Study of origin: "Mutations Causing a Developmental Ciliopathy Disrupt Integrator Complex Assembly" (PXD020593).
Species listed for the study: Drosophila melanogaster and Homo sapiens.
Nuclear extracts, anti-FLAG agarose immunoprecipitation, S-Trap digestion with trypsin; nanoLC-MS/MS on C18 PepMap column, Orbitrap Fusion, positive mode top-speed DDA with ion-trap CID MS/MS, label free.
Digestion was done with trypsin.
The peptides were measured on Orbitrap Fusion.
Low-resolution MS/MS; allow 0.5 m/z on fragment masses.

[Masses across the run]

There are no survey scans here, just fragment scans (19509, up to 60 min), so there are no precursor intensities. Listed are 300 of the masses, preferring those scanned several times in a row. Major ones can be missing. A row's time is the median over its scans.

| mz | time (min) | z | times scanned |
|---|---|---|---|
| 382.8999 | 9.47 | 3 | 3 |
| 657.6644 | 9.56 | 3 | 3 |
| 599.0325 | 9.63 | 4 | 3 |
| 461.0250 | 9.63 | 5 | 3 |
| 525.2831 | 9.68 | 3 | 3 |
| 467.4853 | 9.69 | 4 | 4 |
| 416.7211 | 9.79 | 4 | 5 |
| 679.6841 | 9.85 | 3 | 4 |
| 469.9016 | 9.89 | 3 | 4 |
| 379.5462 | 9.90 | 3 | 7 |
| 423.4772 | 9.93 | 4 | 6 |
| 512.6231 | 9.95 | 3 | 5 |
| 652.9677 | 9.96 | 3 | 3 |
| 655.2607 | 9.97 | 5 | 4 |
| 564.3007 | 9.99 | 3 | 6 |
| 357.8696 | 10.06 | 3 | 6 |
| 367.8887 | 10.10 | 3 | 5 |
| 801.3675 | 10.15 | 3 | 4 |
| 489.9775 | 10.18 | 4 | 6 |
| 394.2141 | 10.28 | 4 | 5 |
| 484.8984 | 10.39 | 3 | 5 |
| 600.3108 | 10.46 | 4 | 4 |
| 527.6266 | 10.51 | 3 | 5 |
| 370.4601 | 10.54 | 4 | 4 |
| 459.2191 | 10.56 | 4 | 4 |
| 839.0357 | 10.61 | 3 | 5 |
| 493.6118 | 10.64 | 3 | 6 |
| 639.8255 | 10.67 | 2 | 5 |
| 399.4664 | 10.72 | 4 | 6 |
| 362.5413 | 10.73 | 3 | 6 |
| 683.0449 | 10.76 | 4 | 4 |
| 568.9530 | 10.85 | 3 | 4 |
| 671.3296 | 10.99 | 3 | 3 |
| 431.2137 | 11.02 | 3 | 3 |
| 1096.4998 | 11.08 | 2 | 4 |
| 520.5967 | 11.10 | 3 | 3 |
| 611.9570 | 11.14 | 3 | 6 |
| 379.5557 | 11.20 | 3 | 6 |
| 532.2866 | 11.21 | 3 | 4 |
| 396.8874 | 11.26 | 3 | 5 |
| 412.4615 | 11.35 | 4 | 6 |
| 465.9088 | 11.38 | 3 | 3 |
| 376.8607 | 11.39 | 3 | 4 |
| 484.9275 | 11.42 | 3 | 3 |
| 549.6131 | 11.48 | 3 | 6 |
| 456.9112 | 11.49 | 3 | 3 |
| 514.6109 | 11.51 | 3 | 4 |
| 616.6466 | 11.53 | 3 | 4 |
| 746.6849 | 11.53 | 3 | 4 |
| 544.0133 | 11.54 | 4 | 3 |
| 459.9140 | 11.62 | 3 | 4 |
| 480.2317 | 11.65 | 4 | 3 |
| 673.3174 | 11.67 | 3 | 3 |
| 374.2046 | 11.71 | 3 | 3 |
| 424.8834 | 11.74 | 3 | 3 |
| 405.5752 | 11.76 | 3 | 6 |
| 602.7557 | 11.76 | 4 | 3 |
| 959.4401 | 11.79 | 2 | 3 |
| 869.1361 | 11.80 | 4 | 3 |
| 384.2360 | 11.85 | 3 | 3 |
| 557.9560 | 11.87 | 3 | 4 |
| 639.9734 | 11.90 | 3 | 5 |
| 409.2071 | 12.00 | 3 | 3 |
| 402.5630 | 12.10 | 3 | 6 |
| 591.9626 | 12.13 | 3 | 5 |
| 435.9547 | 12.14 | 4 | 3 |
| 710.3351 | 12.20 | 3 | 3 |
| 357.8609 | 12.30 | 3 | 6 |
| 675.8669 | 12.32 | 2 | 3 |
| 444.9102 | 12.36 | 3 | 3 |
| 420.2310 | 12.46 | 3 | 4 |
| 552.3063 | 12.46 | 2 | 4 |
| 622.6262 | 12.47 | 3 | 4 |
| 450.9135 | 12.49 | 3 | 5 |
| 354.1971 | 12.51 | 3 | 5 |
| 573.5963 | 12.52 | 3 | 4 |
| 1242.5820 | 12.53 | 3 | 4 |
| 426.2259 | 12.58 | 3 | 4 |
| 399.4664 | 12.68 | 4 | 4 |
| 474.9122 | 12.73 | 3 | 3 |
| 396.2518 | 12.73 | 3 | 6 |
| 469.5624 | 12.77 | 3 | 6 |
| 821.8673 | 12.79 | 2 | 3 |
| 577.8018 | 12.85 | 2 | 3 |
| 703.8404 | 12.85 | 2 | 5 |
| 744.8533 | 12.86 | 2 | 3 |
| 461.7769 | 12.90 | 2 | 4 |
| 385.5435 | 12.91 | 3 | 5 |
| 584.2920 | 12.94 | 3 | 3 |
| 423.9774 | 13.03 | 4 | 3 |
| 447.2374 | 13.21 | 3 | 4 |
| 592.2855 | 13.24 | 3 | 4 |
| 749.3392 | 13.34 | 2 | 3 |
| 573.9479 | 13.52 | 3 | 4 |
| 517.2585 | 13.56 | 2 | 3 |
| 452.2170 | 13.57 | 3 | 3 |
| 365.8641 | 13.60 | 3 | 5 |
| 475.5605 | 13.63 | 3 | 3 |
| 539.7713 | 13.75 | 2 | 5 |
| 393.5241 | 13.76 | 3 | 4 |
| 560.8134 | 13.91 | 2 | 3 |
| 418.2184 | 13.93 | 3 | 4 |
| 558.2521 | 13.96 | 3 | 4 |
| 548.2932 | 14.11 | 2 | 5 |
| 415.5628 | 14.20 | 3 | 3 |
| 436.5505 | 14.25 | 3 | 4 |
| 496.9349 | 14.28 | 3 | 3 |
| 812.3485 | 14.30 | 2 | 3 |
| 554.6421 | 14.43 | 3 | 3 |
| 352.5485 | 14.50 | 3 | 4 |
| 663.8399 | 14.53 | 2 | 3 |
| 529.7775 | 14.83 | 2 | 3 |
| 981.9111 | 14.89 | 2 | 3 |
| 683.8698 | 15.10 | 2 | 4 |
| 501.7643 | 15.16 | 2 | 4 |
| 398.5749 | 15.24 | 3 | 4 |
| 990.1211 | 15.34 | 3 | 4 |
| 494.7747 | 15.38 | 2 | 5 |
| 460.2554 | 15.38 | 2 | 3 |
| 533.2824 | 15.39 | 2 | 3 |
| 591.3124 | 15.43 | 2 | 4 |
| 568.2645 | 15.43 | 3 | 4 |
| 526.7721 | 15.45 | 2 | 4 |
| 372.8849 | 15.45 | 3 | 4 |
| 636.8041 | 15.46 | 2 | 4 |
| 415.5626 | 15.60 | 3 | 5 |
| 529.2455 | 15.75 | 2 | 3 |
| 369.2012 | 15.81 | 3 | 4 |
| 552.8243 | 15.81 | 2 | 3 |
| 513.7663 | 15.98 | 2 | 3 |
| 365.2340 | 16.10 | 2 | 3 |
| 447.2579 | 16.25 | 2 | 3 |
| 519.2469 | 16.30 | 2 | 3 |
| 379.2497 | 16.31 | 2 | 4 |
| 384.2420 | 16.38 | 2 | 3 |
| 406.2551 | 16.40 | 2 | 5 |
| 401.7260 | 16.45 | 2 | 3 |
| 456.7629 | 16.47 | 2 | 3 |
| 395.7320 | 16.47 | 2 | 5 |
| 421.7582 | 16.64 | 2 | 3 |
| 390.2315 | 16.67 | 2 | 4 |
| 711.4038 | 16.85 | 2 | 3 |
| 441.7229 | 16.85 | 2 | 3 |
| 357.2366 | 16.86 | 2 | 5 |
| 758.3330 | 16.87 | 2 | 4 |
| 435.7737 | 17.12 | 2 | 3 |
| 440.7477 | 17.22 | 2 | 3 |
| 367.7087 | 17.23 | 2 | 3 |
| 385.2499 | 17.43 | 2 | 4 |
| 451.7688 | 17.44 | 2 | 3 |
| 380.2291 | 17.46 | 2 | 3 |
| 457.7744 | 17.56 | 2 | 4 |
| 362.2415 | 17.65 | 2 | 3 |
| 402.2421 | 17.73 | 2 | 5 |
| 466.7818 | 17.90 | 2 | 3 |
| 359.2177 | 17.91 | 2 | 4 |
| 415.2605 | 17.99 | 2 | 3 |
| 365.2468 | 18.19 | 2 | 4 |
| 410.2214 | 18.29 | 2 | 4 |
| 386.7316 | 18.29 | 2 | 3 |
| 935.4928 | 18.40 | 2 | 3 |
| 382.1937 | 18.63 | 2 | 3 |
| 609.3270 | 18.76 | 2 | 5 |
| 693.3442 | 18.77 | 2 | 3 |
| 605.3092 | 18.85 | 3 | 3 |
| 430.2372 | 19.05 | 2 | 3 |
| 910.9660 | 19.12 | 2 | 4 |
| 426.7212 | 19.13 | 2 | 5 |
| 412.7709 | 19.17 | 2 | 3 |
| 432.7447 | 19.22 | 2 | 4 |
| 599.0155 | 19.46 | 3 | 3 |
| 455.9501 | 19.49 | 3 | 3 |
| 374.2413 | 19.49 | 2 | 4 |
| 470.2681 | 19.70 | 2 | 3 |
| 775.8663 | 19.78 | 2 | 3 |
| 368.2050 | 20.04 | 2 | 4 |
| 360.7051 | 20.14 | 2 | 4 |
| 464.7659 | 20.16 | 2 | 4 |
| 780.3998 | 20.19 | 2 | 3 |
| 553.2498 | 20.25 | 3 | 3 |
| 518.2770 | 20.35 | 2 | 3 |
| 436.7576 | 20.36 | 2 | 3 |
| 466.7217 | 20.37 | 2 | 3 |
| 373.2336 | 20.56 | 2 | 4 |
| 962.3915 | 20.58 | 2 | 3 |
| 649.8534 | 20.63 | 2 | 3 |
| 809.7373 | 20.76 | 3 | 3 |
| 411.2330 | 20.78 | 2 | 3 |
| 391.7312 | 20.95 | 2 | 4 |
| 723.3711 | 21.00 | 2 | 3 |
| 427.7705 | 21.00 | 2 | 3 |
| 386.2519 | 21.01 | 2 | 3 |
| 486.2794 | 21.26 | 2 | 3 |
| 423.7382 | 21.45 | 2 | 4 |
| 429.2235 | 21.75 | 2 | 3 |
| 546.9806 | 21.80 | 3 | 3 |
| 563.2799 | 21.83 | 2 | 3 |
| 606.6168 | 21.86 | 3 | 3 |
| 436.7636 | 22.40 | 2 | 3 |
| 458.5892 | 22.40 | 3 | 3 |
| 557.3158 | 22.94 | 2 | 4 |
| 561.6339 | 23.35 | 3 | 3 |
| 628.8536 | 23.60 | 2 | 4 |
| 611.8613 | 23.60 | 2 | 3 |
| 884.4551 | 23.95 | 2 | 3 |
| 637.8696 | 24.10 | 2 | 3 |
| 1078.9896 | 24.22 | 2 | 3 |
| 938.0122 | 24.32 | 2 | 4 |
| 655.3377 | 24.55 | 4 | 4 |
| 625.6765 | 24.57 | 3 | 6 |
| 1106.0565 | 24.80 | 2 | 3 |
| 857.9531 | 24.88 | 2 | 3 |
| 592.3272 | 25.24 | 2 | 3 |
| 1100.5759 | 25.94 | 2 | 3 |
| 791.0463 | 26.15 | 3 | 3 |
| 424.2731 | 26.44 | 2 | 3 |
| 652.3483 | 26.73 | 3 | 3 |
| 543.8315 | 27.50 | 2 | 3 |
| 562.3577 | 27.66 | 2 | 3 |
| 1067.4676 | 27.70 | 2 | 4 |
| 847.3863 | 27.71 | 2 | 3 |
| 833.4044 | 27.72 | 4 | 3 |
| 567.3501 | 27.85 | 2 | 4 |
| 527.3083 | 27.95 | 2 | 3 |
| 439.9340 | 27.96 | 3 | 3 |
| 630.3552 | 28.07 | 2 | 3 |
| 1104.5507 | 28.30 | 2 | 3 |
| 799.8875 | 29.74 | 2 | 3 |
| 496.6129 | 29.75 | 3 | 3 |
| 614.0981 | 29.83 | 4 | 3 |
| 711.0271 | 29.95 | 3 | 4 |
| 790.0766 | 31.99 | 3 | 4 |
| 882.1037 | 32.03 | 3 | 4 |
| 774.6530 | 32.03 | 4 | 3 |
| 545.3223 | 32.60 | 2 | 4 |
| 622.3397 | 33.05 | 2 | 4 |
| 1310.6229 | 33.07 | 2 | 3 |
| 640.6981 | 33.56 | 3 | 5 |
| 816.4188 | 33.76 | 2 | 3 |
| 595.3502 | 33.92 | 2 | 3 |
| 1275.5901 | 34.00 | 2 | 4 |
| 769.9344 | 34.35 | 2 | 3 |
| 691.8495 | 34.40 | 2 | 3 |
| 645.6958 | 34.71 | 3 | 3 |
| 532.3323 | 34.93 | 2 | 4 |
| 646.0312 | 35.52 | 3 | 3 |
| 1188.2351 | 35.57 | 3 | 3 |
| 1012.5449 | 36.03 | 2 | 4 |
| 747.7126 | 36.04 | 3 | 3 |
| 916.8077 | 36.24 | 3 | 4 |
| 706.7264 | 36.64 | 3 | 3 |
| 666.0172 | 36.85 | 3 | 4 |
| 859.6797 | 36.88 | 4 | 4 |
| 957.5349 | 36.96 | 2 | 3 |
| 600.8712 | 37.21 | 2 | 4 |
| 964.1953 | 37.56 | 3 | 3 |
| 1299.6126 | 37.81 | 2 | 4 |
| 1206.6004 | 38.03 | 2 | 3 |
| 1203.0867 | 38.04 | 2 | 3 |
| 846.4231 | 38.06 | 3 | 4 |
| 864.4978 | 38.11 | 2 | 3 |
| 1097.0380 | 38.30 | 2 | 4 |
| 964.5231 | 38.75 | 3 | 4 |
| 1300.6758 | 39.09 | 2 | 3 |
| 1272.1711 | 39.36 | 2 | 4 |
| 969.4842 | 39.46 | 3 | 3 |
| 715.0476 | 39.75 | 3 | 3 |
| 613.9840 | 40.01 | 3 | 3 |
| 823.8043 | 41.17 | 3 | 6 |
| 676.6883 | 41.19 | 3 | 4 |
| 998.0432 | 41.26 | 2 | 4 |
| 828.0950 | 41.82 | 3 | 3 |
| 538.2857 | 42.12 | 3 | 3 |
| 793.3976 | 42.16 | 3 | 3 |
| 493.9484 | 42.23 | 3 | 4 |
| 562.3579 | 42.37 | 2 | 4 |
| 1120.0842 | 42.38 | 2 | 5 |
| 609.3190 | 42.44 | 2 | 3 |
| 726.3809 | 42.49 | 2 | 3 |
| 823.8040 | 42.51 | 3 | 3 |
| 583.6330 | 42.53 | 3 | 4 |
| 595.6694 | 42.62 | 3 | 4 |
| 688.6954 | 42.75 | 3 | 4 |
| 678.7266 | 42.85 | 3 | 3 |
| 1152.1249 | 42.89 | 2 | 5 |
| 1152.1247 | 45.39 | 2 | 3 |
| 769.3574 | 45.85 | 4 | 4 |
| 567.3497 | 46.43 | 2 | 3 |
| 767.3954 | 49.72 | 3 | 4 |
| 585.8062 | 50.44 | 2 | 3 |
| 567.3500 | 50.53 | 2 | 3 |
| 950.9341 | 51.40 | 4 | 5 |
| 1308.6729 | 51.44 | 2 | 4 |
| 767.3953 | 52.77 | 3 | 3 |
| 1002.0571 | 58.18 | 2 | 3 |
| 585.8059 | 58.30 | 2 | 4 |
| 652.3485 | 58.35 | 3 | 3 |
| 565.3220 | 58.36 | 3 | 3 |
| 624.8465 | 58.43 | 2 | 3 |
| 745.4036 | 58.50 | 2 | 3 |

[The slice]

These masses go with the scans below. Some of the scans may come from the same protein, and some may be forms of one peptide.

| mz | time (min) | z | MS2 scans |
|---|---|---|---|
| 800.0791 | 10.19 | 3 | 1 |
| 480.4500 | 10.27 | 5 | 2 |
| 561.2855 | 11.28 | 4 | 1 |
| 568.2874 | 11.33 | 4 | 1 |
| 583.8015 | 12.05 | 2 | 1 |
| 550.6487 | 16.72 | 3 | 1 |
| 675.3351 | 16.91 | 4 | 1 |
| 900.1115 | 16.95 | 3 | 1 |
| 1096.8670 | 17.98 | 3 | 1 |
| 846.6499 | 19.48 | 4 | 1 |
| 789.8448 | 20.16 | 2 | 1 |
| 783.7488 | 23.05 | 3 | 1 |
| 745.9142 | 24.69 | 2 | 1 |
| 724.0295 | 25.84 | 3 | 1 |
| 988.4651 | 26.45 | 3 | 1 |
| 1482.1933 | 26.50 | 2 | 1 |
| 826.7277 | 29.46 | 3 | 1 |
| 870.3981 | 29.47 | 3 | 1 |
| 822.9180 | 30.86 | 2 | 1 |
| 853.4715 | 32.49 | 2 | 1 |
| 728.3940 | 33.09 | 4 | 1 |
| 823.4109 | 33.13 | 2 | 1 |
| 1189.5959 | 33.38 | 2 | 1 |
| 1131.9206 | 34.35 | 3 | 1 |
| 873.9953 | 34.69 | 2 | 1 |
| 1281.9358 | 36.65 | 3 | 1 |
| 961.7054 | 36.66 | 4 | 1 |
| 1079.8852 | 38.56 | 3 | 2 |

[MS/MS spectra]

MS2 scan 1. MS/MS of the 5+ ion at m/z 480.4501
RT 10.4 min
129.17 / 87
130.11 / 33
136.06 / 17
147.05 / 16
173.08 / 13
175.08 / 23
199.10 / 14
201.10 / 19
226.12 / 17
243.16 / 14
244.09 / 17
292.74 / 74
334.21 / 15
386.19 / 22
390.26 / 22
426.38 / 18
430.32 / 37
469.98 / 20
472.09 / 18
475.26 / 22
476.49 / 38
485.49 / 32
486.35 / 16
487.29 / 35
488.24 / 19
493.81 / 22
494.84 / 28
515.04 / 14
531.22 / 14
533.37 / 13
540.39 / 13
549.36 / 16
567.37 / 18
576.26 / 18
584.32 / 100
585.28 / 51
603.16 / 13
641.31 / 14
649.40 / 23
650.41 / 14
Best hit: KAEDAKPQTQAELESSTPPSKR
Confidence: 90%
Fragment matches: 175.08 is y1, 292.74 is y5++, 390.26 is y3, 430.32 is y8++, 485.49 is b9++, 487.29 is y4, 494.84 is y9++, 515.04 is b5, 549.36 is b10++, 584.32 is y5, 585.28 is y5 iso1, 649.40 is b12++

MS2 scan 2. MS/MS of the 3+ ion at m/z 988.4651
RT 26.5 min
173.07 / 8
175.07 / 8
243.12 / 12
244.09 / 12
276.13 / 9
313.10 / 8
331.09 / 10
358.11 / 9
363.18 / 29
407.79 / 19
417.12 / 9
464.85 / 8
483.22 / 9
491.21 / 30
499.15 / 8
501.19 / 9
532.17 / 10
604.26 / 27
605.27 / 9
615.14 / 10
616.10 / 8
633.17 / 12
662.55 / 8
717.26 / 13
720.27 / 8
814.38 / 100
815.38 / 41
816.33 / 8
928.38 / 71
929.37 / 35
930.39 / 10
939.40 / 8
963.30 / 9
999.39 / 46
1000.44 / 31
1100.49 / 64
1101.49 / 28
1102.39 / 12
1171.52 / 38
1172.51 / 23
Best hit: SSNQDTSDQSLEGSGEGLATANPLLQSTR
Confidence: 99%
Fragment matches: 276.13 is y2, 363.18 is y3, 407.79 is y7++, 417.12 is b4, 464.85 is y8++, 491.21 is y4, 532.17 is b5, 604.26 is y5, 605.27 is y5 iso1, 615.14 is b6-H2O, 633.17 is b6, 717.26 is y6, 720.27 is b7, 814.38 is y7, 815.38 is y7 iso1, 928.38 is y8, 929.37 is y8 iso1, 963.30 is b9, 999.39 is y9, 1000.44 is y9 iso1, 1100.49 is y10, 1101.49 is y10 iso1, 1171.52 is y11, 1172.51 is y11 iso1

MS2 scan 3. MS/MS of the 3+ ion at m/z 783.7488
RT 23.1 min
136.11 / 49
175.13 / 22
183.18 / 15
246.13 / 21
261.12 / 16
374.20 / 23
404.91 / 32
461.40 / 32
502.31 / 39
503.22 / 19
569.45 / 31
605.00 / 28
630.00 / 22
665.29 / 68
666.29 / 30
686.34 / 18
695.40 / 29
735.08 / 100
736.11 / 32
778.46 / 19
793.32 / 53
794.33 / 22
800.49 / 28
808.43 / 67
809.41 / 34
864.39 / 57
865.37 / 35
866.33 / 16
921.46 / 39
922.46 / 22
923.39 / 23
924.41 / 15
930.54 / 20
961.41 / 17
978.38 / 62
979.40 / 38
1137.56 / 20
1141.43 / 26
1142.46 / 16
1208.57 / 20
Best hit: LQRPSLLITDAYNAQYQQAR
Confidence: 99%
Fragment matches: 136.11 is imm(Y), 175.13 is y1, 246.13 is y2, 374.20 is y3, 404.91 is b7++, 461.40 is b8++, 502.31 is y4, 569.45 is b10++, 605.00 is b11++, 665.29 is y5, 666.29 is y5 iso1, 686.34 is b12++, 695.40 is b6, 793.32 is y6, 794.33 is y6 iso1, 808.43 is b7, 809.41 is b7 iso1, 864.39 is y7, 865.37 is y7 iso1, 921.46 is b8, 922.46 is b8 iso1, 961.41 is y8-NH3, 978.38 is y8, 979.40 is y8 iso1, 1137.56 is b10, 1141.43 is y9, 1142.46 is y9 iso1, 1208.57 is b11

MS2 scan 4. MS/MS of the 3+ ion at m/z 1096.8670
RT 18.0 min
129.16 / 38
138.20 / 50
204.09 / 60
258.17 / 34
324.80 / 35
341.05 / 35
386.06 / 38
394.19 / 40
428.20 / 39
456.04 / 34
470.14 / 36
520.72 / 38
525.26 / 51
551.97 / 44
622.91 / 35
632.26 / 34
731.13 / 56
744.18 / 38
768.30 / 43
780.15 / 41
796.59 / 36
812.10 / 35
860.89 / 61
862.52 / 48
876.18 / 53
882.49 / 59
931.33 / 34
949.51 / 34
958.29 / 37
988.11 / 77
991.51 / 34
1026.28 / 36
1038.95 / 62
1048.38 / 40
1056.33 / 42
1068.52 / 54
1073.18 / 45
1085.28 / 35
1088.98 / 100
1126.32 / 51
Best hit: QQTAPAASETLDTPASPPAEDAAAQESKPPPSK
Confidence: 60%
Fragment matches: 129.16 is y1-H2O or b2++, 428.20 is y4, 525.26 is y5, 731.13 is y22+++, 812.10 is y16++, 860.89 is y17++, 882.49 is b18++, 988.11 is y20++, 1038.95 is y21++, 1068.52 is y10

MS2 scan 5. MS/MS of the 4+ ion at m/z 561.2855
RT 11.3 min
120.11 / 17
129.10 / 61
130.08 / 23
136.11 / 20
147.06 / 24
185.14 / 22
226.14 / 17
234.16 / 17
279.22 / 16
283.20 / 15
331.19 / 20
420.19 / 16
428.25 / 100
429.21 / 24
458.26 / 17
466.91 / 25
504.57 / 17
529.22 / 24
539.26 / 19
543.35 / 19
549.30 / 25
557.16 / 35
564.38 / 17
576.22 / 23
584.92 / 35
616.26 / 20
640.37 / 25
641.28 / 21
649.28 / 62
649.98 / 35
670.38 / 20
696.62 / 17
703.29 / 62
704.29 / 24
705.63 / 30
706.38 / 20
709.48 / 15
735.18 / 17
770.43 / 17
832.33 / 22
Against scan 1, this peptide measures about 156.10 Da lighter. The peaks in common include scan 1's b10++ and b12++. Moved by the same mass: scan 1's y3 to 234.16 (y2 here), y4 to 331.19 (y3 here), y5 to 428.25 (y4 here).
Best hit: KAEDAKPQTQAELESSTPPSK
Confidence: 99%
Fragment matches: 129.10 is y1-H2O, 147.06 is y1, 234.16 is y2, 331.19 is y3, 428.25 is y4, 429.21 is y4 iso1, 529.22 is y5, 549.30 is b10++, 564.38 is y11-H2O++, 584.92 is b11++, 616.26 is y6, 640.37 is b12-H2O++, 649.28 is b12++, 703.29 is y7, 704.29 is y7 iso1, 705.63 is y20+++ or b13++, 770.43 is b14++, 832.33 is y8

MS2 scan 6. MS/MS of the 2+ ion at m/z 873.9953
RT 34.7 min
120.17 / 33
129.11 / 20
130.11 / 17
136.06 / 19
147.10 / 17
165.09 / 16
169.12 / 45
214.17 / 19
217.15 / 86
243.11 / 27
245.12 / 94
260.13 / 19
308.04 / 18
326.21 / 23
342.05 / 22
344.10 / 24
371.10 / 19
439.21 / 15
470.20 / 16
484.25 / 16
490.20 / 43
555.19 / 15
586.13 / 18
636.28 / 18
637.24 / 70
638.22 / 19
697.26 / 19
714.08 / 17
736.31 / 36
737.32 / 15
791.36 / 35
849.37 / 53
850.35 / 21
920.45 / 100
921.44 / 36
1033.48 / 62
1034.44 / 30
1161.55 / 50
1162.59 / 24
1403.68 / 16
Best hit: IMVNQQLALVFTELK
Confidence: 99%
Fragment matches: 120.17 is imm(F), 147.10 is y1, 217.15 is a2, 243.11 is y2-NH3, 245.12 is b2, 260.13 is y2, 326.21 is b3-H2O, 344.10 is b3, 371.10 is y3-H2O, 490.20 is y4, 586.13 is b5, 636.28 is y11-H2O++, 637.24 is y5, 638.22 is y5 iso1, 697.26 is b6-NH3, 714.08 is b6, 736.31 is y6, 737.32 is y6 iso1, 849.37 is y7, 850.35 is y7 iso1, 920.45 is y8, 921.44 is y8 iso1, 1033.48 is y9, 1034.44 is y9 iso1, 1161.55 is y10, 1162.59 is y10 iso1, 1403.68 is y12

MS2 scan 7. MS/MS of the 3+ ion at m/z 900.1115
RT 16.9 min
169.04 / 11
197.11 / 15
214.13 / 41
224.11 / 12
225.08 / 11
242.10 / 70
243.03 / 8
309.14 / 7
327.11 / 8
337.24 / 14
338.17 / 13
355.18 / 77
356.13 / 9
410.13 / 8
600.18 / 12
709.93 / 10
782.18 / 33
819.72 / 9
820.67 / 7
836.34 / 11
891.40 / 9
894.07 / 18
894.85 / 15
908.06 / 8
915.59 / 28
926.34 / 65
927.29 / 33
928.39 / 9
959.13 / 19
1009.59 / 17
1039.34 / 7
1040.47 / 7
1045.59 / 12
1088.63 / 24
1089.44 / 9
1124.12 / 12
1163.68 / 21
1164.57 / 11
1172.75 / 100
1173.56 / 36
Best hit: QLLPASATSPNQENAHLPGGDQSTHK
Confidence: 90%
Fragment matches: 214.13 is a2, 224.11 is b2-H2O, 242.10 is b2, 327.11 is a3, 337.24 is b3-H2O, 355.18 is b3, 356.13 is b3 iso1, 600.18 is y5, 782.18 is y23+++, 819.72 is y24+++, 894.07 is precursor-H2O+++, 915.59 is y17++, 926.34 is y9, 927.29 is y9 iso1, 959.13 is y18++, 1009.59 is y19++, 1039.34 is y10, 1088.63 is y21++, 1124.12 is y22++, 1163.68 is y23-H2O++, 1172.75 is y23++

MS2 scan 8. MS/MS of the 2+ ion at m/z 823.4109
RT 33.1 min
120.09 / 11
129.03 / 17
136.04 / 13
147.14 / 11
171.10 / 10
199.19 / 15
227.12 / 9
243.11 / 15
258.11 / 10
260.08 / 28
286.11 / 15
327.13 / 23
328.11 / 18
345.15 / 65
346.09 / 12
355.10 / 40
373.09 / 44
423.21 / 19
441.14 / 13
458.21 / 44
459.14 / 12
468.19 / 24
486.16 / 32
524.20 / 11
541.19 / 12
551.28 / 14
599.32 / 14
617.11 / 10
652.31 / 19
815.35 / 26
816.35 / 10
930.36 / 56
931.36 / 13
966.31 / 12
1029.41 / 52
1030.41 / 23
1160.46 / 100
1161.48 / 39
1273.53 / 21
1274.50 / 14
Best hit: SN(deam)GLIMVDYTQYLK
Confidence: 98%
Fragment matches: 129.03 is y1-H2O, 136.04 is imm(Y), 147.14 is y1, 243.11 is y2-NH3 or b3-NH3, 260.08 is y2 or b3, 345.15 is a4, 355.10 is b4-H2O, 373.09 is b4, 423.21 is y3, 458.21 is a5, 468.19 is b5-H2O, 486.16 is b5, 551.28 is y4, 599.32 is b6-H2O, 617.11 is b6, 652.31 is y5, 815.35 is y6, 816.35 is y6 iso1, 930.36 is y7, 931.36 is y7 iso1, 1029.41 is y8, 1030.41 is y8 iso1, 1160.46 is y9, 1161.48 is y9 iso1, 1273.53 is y10, 1274.50 is y10 iso1

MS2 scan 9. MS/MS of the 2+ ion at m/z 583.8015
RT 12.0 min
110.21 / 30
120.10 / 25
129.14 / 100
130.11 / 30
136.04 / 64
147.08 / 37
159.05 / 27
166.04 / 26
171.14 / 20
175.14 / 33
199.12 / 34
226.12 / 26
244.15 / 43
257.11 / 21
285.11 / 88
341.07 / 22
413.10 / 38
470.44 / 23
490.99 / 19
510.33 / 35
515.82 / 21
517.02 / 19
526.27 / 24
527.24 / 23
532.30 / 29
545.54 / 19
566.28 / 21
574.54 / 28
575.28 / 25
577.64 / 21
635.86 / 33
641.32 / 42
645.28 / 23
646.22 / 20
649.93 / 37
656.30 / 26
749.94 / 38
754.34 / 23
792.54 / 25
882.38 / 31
Best hit: FHQLPNDAPK
Confidence: 99%
Fragment matches: 129.14 is y1-H2O, 147.08 is y1, 226.12 is y2-H2O, 244.15 is y2, 257.11 is a2, 285.11 is b2, 413.10 is b3, 510.33 is y9++, 526.27 is b4, 641.32 is y6, 754.34 is y7, 882.38 is y8

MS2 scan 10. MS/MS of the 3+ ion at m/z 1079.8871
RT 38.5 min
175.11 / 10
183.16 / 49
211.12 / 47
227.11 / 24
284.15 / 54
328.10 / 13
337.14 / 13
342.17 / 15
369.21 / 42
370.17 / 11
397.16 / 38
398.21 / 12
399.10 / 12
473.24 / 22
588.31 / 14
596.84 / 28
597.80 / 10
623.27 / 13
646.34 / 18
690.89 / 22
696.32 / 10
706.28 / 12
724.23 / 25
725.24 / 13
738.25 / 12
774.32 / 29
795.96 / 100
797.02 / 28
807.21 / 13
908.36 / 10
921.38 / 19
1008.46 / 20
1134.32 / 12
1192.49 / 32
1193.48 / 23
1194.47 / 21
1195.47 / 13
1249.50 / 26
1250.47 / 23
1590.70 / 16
Best hit: ILGLPETPDNSGPLGSVPIMGPSSFSVDNIAR
Confidence: 99%
Fragment matches: 175.11 is y1, 227.11 is b2, 284.15 is b3, 342.17 is y3-NH3, 369.21 is a4, 397.16 is b4, 398.21 is b4 iso1, 473.24 is y4, 588.31 is y5, 596.84 is y11++, 623.27 is b6, 646.34 is b13++, 690.89 is y13++, 696.32 is a7, 706.28 is b7-H2O, 724.23 is b7, 725.24 is b7 iso1, 774.32 is y7, 795.96 is y15++, 908.36 is y18-H2O++ or a9, 921.38 is y8, 1008.46 is y9, 1192.49 is y11, 1193.48 is y11 iso1, 1249.50 is y12, 1250.47 is y12 iso1, 1590.70 is y15

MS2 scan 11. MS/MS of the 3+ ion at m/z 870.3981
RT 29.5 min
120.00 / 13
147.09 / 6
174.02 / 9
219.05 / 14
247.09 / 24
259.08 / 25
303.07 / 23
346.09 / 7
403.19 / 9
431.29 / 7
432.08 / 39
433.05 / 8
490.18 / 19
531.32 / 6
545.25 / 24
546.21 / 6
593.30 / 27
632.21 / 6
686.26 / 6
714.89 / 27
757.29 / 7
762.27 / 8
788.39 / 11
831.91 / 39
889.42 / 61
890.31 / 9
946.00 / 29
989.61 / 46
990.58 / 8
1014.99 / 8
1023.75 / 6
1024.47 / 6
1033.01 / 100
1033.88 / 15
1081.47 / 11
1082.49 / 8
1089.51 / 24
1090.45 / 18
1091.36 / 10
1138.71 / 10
Best hit: (ac)-MEEISSLDSFGADSNARPESATPR
Confidence: 99%
Fragment matches: 120.00 is imm(F), 174.02 is b1, 303.07 is b2, 432.08 is b3, 433.05 is b3 iso1, 531.32 is y5, 545.25 is b4, 546.21 is b4 iso1, 593.30 is y11++ or y17+++, 632.21 is b5, 686.26 is y13++, 714.89 is y14++, 757.29 is y7, 788.39 is y15++, 831.91 is y16++, 889.42 is y17++, 946.00 is y18++, 989.61 is y19++, 1033.01 is y20++, 1081.47 is y10-NH3, 1082.49 is y10-NH3 iso1, 1089.51 is y21++

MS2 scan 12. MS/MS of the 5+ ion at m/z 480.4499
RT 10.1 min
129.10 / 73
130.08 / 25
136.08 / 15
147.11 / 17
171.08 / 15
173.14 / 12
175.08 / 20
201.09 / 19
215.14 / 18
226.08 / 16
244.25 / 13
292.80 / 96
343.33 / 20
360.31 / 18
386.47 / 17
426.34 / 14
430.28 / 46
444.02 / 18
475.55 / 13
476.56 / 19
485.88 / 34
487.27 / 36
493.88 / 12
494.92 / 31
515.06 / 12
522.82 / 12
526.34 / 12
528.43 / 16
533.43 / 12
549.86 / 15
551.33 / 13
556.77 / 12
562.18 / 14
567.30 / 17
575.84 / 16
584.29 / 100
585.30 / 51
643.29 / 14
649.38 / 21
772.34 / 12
Same precursor as scan 1 and at about the same time. The peaks in common include scan 1's b5, b12++, y1, y4, y5, y5++, y8++ and y9++.
Best hit: KAEDAKPQTQAELESSTPPSKR
Confidence: 99%
Fragment matches: 175.08 is y1, 244.25 is y4++, 292.80 is y5++, 343.33 is y6++, 430.28 is y8++, 444.02 is b4, 487.27 is y4, 494.92 is y9++, 515.06 is b5, 551.33 is y10++, 567.30 is y5-NH3, 575.84 is b11-H2O++, 584.29 is y5, 585.30 is y5 iso1, 643.29 is b6, 649.38 is b12++, 772.34 is y7

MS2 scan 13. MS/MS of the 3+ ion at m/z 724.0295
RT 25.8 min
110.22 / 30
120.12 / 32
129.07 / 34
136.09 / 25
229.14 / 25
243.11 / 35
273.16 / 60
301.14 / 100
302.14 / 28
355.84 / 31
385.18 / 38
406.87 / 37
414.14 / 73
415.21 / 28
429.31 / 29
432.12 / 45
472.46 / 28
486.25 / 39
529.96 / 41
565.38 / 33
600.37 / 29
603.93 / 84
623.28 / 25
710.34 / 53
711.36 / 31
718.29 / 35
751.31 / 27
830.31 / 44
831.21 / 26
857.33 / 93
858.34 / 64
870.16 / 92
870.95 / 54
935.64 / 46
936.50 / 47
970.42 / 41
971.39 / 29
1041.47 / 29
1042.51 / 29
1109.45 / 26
Best hit: HYMPATEIDAAIFSHTPIR
Confidence: 99%
Fragment matches: 120.12 is imm(F), 136.09 is imm(Y), 273.16 is a2, 301.14 is b2, 355.84 is y6++, 385.18 is y3, 414.14 is b3-H2O, 415.21 is b3-H2O iso1, 429.31 is y7++, 432.12 is b3, 472.46 is b8++, 486.25 is y4, 529.96 is b9++, 565.38 is b10++, 600.37 is b5 or b11++, 623.28 is y5, 710.34 is y6, 711.36 is y6 iso1, 718.29 is precursor-H2O+++, 830.31 is b7, 831.21 is b7 iso1, 857.33 is y7, 858.34 is y7 iso1, 870.16 is y16++, 935.64 is y17++, 970.42 is y8, 971.39 is y8 iso1, 1041.47 is y9

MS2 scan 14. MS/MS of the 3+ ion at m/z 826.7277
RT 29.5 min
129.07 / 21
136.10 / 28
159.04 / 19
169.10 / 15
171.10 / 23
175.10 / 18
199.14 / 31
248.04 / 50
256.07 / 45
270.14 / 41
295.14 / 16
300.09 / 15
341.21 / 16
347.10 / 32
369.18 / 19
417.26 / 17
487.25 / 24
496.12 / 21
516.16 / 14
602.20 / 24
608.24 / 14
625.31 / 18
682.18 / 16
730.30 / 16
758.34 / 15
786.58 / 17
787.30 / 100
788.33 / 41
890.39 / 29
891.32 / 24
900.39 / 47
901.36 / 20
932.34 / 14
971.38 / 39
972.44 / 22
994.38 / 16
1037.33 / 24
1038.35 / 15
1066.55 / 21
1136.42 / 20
Best hit: SC(cam)VPDSPVWYSTQALGQDALQR
Confidence: 90%
Fragment matches: 136.10 is imm(Y), 159.04 is imm(W), 175.10 is y1, 248.04 is b2, 347.10 is b3, 487.25 is y4, 602.20 is y5, 730.30 is y6, 787.30 is y7, 788.33 is y7 iso1, 900.39 is y8, 901.36 is y8 iso1, 971.38 is y9, 972.44 is y9 iso1, 1066.55 is y19++

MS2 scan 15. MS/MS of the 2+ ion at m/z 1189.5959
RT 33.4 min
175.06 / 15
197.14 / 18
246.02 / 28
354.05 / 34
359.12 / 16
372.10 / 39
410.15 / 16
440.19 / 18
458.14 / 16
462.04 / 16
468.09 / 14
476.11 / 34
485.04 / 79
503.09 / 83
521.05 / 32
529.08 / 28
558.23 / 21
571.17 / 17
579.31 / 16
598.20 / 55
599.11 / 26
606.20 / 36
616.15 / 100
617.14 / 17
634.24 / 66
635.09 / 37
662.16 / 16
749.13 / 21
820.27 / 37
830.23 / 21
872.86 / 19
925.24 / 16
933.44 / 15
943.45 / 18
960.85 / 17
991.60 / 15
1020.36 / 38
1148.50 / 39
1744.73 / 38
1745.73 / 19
Best hit: SGSGTMLPVISTVQSLASGETEAR
Confidence: 99%
Fragment matches: 175.06 is y1, 246.02 is y2, 372.10 is b5-H2O, 458.14 is y4-H2O, 476.11 is y4, 503.09 is b6-H2O, 521.05 is b6, 606.20 is a7, 616.15 is b7-H2O, 617.14 is b7-H2O iso1, 634.24 is b7, 662.16 is y6, 749.13 is y7, 820.27 is y8, 830.23 is b9, 872.86 is y17++, 925.24 is b10-H2O, 933.44 is y9, 943.45 is b10, 1020.36 is y10, 1148.50 is y11, 1744.73 is y17, 1745.73 is y17 iso1

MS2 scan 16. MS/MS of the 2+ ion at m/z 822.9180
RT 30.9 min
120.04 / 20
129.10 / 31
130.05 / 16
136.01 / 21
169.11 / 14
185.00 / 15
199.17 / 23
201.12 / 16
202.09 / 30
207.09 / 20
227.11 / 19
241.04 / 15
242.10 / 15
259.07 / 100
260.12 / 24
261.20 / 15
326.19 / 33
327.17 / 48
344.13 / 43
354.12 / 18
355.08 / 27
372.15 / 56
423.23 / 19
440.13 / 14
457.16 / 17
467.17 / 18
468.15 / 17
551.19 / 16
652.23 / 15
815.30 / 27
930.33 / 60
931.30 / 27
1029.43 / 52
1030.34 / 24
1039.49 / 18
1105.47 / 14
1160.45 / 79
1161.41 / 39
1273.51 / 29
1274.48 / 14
Against scan 8, the neutral mass is about 0.99 Da lighter. Shared peaks include that scan's y3, y4, y5, y6, y7, y8, y9 and y10.
Best hit: SNGLIMVDYTQYLK
Confidence: 99%
Fragment matches: 129.10 is y1-H2O, 136.01 is imm(Y), 185.00 is b2-NH3, 202.09 is b2, 241.04 is b3-H2O, 259.07 is b3, 260.12 is y2, 344.13 is a4, 354.12 is b4-H2O, 355.08 is b4-NH3, 372.15 is b4, 423.23 is y3, 457.16 is a5, 467.17 is b5-H2O, 551.19 is y4, 652.23 is y5, 815.30 is y6, 930.33 is y7, 931.30 is y7 iso1, 1029.43 is y8, 1030.34 is y8 iso1, 1160.45 is y9, 1161.41 is y9 iso1, 1273.51 is y10, 1274.48 is y10 iso1

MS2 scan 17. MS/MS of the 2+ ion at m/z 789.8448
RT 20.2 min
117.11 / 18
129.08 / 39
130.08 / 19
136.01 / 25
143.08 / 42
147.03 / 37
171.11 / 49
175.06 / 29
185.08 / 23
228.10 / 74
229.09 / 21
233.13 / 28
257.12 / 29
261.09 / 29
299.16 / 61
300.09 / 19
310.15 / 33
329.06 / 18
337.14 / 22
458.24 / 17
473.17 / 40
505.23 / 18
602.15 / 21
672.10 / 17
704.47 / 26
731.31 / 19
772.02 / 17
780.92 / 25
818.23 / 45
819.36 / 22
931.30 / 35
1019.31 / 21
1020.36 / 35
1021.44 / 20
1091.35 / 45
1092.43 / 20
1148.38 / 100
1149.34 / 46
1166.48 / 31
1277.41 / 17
Best hit: VAMEGC(cam)LSEEYYK
Confidence: 99%
Fragment matches: 129.08 is y1-H2O, 136.01 is imm(Y), 143.08 is a2, 147.03 is y1, 171.11 is b2, 310.15 is y2, 473.17 is y3, 602.15 is y4, 731.31 is y5, 780.92 is precursor-H2O++, 818.23 is y6, 819.36 is y6 iso1, 931.30 is y7, 1091.35 is y8, 1092.43 is y8 iso1, 1148.38 is y9, 1149.34 is y9 iso1, 1277.41 is y10

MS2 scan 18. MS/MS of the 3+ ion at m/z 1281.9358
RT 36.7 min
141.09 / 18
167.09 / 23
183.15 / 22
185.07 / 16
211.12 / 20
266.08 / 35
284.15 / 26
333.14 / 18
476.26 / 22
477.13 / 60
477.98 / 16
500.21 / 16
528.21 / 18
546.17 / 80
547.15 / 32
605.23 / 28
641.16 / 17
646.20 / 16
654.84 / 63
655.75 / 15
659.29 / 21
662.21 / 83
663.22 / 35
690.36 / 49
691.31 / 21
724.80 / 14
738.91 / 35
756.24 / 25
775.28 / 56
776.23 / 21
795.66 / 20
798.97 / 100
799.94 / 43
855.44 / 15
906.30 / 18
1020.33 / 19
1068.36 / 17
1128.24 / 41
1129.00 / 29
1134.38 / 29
Best hit: APPAATHESSTEEAPLPSVFDLPSFMNNMLGQGSSAR
Confidence: 90%
Fragment matches: 141.09 is a2, 167.09 is y3++, 266.08 is b3, 333.14 is y3, 477.13 is y5, 477.98 is y5 iso1, 605.23 is y6, 646.20 is b7, 654.84 is b13++, 662.21 is y7, 663.22 is y7 iso1, 690.36 is b14++, 738.91 is b15++, 775.28 is y8 or b8, 798.97 is y15++, 855.44 is y16++, 906.30 is y9, 1020.33 is y10, 1068.36 is b21++, 1128.24 is y21++, 1134.38 is y11

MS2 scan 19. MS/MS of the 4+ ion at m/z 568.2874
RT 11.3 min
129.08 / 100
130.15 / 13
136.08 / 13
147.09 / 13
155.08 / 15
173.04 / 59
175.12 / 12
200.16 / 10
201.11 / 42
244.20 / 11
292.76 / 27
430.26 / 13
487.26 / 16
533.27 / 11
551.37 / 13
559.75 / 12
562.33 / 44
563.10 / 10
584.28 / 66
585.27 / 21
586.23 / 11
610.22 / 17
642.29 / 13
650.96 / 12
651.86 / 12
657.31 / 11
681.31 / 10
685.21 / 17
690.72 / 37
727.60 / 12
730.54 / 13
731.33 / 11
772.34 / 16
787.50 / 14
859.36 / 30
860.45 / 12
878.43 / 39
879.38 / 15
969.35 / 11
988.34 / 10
Relative to scan 12, this peptide measures about 128.09 Da lighter. Recurring here: that scan's y1, y4, y4++, y5, y5++, y7, y8++ and y10++.
Best hit: AEDAKPQTQAELESSTPPSKR
Confidence: 99%
Fragment matches: 173.04 is a2, 175.12 is y1, 201.11 is b2, 244.20 is y4++, 292.76 is y5++, 430.26 is y8++, 487.26 is y4, 551.37 is y10++, 584.28 is y5, 642.29 is b12++ or y12-H2O++, 690.72 is y19+++, 772.34 is y7, 859.36 is y8, 860.45 is y8 iso1, 878.43 is y16++, 969.35 is b9, 988.34 is y9

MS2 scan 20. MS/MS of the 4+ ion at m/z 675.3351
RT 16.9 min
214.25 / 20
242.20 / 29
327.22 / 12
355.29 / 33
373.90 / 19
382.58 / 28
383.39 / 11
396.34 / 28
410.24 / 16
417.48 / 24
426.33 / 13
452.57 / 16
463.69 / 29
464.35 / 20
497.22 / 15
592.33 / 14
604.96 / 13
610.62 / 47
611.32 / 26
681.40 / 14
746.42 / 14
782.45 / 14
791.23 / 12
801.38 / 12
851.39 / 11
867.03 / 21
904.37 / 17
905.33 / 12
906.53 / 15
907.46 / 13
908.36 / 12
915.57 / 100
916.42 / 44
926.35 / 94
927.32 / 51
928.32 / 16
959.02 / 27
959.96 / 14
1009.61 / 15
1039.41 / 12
The same neutral mass as scan 7, at another charge and at about the same time. Recurring here: that scan's b2, b3, y9, y10, y17++, y18++ and y19++.
Best hit: QLLPASATSPNQENAHLPGGDQSTHK
Confidence: 90%
Fragment matches: 214.25 is a2, 242.20 is b2, 327.22 is a3, 355.29 is b3, 592.33 is b6-H2O, 610.62 is b6 or y17+++, 681.40 is b7 or y13++, 782.45 is b8, 867.03 is y16++, 915.57 is y17++, 926.35 is y9, 927.32 is y9 iso1, 959.02 is y18++, 1009.61 is y19++, 1039.41 is y10

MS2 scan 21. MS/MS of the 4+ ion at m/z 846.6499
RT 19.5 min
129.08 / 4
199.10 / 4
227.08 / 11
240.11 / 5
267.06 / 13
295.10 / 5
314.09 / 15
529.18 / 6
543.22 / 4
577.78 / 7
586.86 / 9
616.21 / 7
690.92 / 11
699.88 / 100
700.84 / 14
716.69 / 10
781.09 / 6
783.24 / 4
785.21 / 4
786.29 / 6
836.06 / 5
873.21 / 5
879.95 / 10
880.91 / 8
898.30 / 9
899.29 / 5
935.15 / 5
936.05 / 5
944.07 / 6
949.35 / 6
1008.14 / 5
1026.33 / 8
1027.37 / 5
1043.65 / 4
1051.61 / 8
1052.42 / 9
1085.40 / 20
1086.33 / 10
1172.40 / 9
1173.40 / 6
Best hit: GGEMDHSALQQQSQQAQQPQEKPDAQMFLK
Confidence: 90%
Fragment matches: 129.08 is y1-H2O, 314.09 is b6++, 577.78 is b11++, 586.86 is y15+++, 716.69 is y12++, 785.21 is b8, 879.95 is y15++, 898.30 is b9, 899.29 is b9 iso1, 944.07 is y16++, 949.35 is y8, 1008.14 is y17++, 1026.33 is b10, 1027.37 is b10 iso1, 1051.61 is y18++

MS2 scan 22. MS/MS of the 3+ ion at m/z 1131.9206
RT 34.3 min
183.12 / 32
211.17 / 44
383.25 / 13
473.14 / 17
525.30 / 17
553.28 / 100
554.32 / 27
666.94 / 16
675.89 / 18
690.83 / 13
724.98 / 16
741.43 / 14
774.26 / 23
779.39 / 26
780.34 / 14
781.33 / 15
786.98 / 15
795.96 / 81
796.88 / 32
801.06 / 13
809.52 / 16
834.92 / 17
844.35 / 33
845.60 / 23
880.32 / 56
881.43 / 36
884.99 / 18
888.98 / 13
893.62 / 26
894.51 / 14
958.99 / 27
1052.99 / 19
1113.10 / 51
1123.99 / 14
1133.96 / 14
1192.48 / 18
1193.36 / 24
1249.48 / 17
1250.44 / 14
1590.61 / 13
Against scan 10, this peptide measures about 156.10 Da heavier. The peaks in common include that scan's y4, y7, y11, y12, y13++, y15 and y15++. Moved by the same mass: that scan's b2 to 383.25 (b3 here), b4 to 553.28 (b5 here), b6 to 779.39 (b7 here), b7 to 880.32 (b8 here).
Best hit: RILGLPETPDNSGPLGSVPIMGPSSFSVDNIAR
Confidence: 90%
Fragment matches: 383.25 is b3, 473.14 is y4, 525.30 is a5, 553.28 is b5, 554.32 is b5 iso1, 675.89 is b13++, 690.83 is y13++, 774.26 is y7, 779.39 is b7, 780.34 is b7 iso1, 781.33 is b15++, 795.96 is y15++, 809.52 is b16++, 844.35 is b17-H2O++ or b17-NH3++, 845.60 is y16++, 880.32 is b8, 881.43 is b8 iso1, 888.98 is y17++, 893.62 is b18-H2O++, 1192.48 is y11, 1193.36 is b24++, 1249.48 is y12, 1250.44 is y12 iso1, 1590.61 is y15

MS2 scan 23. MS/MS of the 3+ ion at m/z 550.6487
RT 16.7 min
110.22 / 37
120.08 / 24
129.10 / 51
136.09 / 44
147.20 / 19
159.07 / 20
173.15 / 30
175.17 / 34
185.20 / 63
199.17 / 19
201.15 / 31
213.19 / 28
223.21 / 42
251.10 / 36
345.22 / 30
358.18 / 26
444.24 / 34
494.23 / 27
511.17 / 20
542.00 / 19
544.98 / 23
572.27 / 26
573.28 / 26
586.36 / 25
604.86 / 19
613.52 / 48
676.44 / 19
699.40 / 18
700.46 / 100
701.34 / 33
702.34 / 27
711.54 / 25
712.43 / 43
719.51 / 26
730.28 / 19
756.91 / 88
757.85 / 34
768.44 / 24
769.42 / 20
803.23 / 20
Best hit: VIVIHGTAEGTQVVAR
Confidence: 99%
Fragment matches: 110.22 is imm(H), 173.15 is y3++, 175.17 is y1, 185.20 is a2, 213.19 is b2, 345.22 is y3, 444.24 is y4, 572.27 is y5, 613.52 is y12++, 719.51 is y14++, 730.28 is y7

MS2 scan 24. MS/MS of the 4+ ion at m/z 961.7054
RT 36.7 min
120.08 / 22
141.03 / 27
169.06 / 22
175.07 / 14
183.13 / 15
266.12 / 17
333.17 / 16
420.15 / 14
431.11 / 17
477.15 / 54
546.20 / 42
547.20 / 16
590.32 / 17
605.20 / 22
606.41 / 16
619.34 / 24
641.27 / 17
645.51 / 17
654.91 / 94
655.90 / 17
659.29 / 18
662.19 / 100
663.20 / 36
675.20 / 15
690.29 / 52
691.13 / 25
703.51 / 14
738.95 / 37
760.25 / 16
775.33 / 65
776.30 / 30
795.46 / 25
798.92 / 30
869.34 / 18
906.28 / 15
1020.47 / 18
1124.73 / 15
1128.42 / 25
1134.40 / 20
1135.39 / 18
Same neutral mass as scan 18, at another charge and at about the same time. The peaks in common include scan 18's y5, y6, y7, y9, y10, y11, y15++ and y21++.
Best hit: APPAATHESSTEEAPLPSVFDLPSFMNNMLGQGSSAR
Confidence: 99%
Fragment matches: 120.08 is imm(F), 141.03 is a2, 169.06 is b2, 175.07 is y1, 266.12 is b3, 333.17 is y3, 420.15 is y4, 477.15 is y5, 590.32 is b12++, 605.20 is y6, 654.91 is b13++, 662.19 is y7, 663.20 is y7 iso1, 690.29 is b14++, 738.95 is b15++, 775.33 is y8 or b8, 795.46 is b16++, 798.92 is y15++, 906.28 is y9, 1020.47 is y10, 1124.73 is b22++, 1128.42 is y21++, 1134.40 is y11, 1135.39 is y11 iso1

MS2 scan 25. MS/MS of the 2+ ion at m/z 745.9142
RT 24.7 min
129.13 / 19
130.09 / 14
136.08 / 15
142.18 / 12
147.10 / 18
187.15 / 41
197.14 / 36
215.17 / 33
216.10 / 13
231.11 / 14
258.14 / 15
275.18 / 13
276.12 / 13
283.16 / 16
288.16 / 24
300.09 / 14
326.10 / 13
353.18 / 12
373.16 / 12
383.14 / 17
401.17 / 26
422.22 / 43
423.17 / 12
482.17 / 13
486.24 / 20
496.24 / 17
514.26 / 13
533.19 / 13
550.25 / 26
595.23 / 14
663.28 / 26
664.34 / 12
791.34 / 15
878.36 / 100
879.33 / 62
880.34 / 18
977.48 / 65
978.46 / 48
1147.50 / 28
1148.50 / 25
Best hit: LTEGLVSQLQFQK
Confidence: 99%
Fragment matches: 129.13 is y1-H2O, 147.10 is y1, 187.15 is a2, 197.14 is b2-H2O, 215.17 is b2, 258.14 is y2-NH3, 275.18 is y2, 326.10 is b3-H2O, 373.16 is a4, 383.14 is b4-H2O, 401.17 is b4, 422.22 is y3, 423.17 is y3 iso1, 486.24 is a5, 496.24 is b5-H2O, 514.26 is b5, 533.19 is y4-NH3, 550.25 is y4, 595.23 is b6-H2O, 663.28 is y5, 664.34 is y5 iso1, 791.34 is y6, 878.36 is y7, 879.33 is y7 iso1, 977.48 is y8, 978.46 is y8 iso1, 1147.50 is y10, 1148.50 is y10 iso1

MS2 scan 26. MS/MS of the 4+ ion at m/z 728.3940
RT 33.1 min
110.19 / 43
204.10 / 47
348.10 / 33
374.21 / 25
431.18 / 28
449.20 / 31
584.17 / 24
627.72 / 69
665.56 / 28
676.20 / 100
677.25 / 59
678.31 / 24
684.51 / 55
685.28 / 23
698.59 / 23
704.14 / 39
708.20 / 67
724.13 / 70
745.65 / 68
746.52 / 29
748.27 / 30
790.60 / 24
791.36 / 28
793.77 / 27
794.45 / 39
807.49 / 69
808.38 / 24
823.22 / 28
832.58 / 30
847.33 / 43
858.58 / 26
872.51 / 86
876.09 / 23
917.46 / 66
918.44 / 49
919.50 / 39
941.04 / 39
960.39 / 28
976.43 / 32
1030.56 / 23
Best hit: (pyro)-QVHTLDAVLLSHPDAYHLGALPYLVGK
Confidence: 99%
Fragment matches: 110.19 is imm(H), 204.10 is y2, 348.10 is b3, 431.18 is b4-H2O, 449.20 is b4, 584.17 is y11++ or y16+++, 627.72 is b17+++, 676.20 is y6, 684.51 is b19+++, 708.20 is b20+++, 724.13 is precursor-H2O++++, 745.65 is y21+++ or b21+++, 748.27 is b7, 791.36 is b15++, 807.49 is y15++, 832.58 is b23+++, 847.33 is b8, 872.51 is b16++, 876.09 is y16++, 917.46 is y9, 918.44 is y9 iso1, 941.04 is b17++, 960.39 is b9, 976.43 is y18++, 1030.56 is y10

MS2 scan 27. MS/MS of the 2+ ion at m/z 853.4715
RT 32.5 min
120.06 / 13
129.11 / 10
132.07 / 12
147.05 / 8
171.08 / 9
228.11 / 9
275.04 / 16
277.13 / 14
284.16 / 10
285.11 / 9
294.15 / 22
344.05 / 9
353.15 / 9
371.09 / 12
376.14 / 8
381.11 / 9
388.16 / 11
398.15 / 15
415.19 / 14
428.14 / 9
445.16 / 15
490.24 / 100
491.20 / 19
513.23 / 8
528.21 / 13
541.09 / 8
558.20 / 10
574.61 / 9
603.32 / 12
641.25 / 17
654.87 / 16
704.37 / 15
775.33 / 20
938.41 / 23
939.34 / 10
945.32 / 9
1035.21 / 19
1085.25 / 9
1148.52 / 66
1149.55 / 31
Best hit: LGLNC(cam)PIYATIPVFK
Confidence: 99%
Fragment matches: 120.06 is imm(F), 129.11 is y1-H2O, 147.05 is y1, 171.08 is b2, 277.13 is y2-NH3, 284.16 is b3, 294.15 is y2, 376.14 is y3-NH3, 381.11 is b4-NH3, 388.16 is y7++, 398.15 is b4, 490.24 is y4, 491.20 is y4 iso1, 541.09 is b5-NH3, 558.20 is b5, 603.32 is y5, 654.87 is y11++, 704.37 is y6, 775.33 is y7, 938.41 is y8, 939.34 is y8 iso1, 1148.52 is y10, 1149.55 is y10 iso1

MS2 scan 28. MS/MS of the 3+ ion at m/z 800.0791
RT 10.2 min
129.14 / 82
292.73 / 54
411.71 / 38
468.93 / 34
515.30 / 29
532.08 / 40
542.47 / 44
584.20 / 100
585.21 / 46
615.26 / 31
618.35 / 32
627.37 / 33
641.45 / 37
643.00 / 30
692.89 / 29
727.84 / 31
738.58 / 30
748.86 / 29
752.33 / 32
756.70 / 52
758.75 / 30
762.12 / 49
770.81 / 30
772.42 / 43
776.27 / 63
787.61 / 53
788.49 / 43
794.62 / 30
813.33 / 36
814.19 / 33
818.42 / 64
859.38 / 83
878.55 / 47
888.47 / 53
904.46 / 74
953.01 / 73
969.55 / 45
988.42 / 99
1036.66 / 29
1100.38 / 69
Same neutral mass as scan 1, in a different charge state and at about the same time. The peaks in common include scan 1's b5, y5 and y5++.
Best hit: KAEDAKPQTQAELESSTPPSKR
Confidence: 90%
Fragment matches: 292.73 is y5++, 515.30 is b5, 584.20 is y5, 585.21 is y5 iso1, 770.81 is b14++, 772.42 is y7, 859.38 is y8, 878.55 is y16++, 969.55 is b9, 988.42 is y9, 1100.38 is y20++

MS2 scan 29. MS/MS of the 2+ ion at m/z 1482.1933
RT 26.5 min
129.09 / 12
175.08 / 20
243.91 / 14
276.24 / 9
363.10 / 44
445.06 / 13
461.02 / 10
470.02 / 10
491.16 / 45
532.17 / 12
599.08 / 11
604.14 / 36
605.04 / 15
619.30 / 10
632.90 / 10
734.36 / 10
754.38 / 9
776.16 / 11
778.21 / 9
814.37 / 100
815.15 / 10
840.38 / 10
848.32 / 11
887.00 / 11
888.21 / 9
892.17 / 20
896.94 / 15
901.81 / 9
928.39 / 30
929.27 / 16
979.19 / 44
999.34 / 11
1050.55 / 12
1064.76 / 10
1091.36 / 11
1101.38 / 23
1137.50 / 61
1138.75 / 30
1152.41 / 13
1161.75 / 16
Same neutral mass as scan 2, in a different charge state and at about the same time. Shared peaks include that scan's b5, y2, y3, y4, y5, y7, y8 and y9.
Best hit: SSNQDTSDQSLEGSGEGLATANPLLQSTR
Confidence: 90%
Fragment matches: 175.08 is y1 or b2, 276.24 is y2, 363.10 is y3, 491.16 is y4, 532.17 is b5, 604.14 is y5, 605.04 is y5 iso1, 814.37 is y7, 928.39 is y8, 929.27 is y8 iso1, 999.34 is y9, 1050.55 is b10

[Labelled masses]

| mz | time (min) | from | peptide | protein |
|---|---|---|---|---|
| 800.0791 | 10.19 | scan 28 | KAEDAKPQTQAELESSTPPSKR | su(sable) |
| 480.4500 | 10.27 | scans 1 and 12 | KAEDAKPQTQAELESSTPPSKR | su(sable) |
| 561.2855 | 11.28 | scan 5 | KAEDAKPQTQAELESSTPPSK | su(sable) |
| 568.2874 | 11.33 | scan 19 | AEDAKPQTQAELESSTPPSKR | su(sable) |
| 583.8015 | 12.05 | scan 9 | FHQLPNDAPK | su(sable) |
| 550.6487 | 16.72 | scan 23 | VIVIHGTAEGTQVVAR | Cpsf100 |
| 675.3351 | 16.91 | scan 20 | QLLPASATSPNQENAHLPGGDQSTHK | su(sable) |
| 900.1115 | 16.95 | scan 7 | QLLPASATSPNQENAHLPGGDQSTHK | su(sable) |
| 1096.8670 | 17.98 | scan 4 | QQTAPAASETLDTPASPPAEDAAAQESKPPPSK (uncertain) | woc, if the peptide is right |
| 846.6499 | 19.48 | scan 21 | GGEMDHSALQQQSQQAQQPQEKPDAQMFLK | woc |
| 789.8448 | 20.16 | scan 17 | VAMEGC(cam)LSEEYYK | Cpsf100 |
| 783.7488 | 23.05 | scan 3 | LQRPSLLITDAYNAQYQQAR | Cpsf100 |
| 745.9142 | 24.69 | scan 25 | LTEGLVSQLQFQK | Cpsf100 |
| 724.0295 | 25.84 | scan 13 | HYMPATEIDAAIFSHTPIR | su(sable) |
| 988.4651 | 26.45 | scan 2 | SSNQDTSDQSLEGSGEGLATANPLLQSTR | su(sable) |
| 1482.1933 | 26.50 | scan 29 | SSNQDTSDQSLEGSGEGLATANPLLQSTR | su(sable) |
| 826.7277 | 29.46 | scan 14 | SC(cam)VPDSPVWYSTQALGQDALQR | woc |
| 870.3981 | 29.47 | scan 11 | (ac)-MEEISSLDSFGADSNARPESATPR | woc |
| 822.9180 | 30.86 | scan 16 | SNGLIMVDYTQYLK | su(sable) |
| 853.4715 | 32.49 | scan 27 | LGLNC(cam)PIYATIPVFK | Cpsf100 |
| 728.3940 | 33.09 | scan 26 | (pyro)-QVHTLDAVLLSHPDAYHLGALPYLVGK | Cpsf100 |
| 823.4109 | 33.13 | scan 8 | SN(deam)GLIMVDYTQYLK | su(sable) |
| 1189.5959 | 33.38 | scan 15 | SGSGTMLPVISTVQSLASGETEAR | woc |
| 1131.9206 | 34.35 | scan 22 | RILGLPETPDNSGPLGSVPIMGPSSFSVDNIAR | su(sable) |
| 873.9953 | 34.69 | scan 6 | IMVNQQLALVFTELK | su(sable) |
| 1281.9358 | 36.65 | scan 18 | APPAATHESSTEEAPLPSVFDLPSFMNNMLGQGSSAR | su(sable) |
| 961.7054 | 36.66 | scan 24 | APPAATHESSTEEAPLPSVFDLPSFMNNMLGQGSSAR | su(sable) |
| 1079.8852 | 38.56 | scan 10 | ILGLPETPDNSGPLGSVPIMGPSSFSVDNIAR | su(sable) |

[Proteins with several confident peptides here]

- Scans 1, 2, 5, 6, 7, 8, 9, 10, 12, 13, 16, 18, 19, 20, 22, 24, 28 and 29: 12 peptides of Protein suppressor of sable (su(sable), P22293, Drosophila melanogaster). These scans cover residues 120-148, 588-609, 620-633, 676-738, 885-903, 938-970, 1082-1096 and 1098-1107 of its 1325 residues.
- Scans 3, 17, 23, 25, 26 and 27: 6 peptides of Probable cleavage and polyadenylation specificity factor subunit 2 (Cpsf100, Q9V3D6, Drosophila melanogaster). These scans cover residues 51-92, 192-211, 572-587, 619-631 and 732-744 of its 756 residues.
- Scans 11, 14, 15 and 21: 4 peptides of Without children, isoform B (woc, A8JRE3, Drosophila melanogaster). These scans cover residues 1-24, 1010-1033, 1387-1416 and 1664-1685 of its 1703 residues. Scan 4 may belong here too.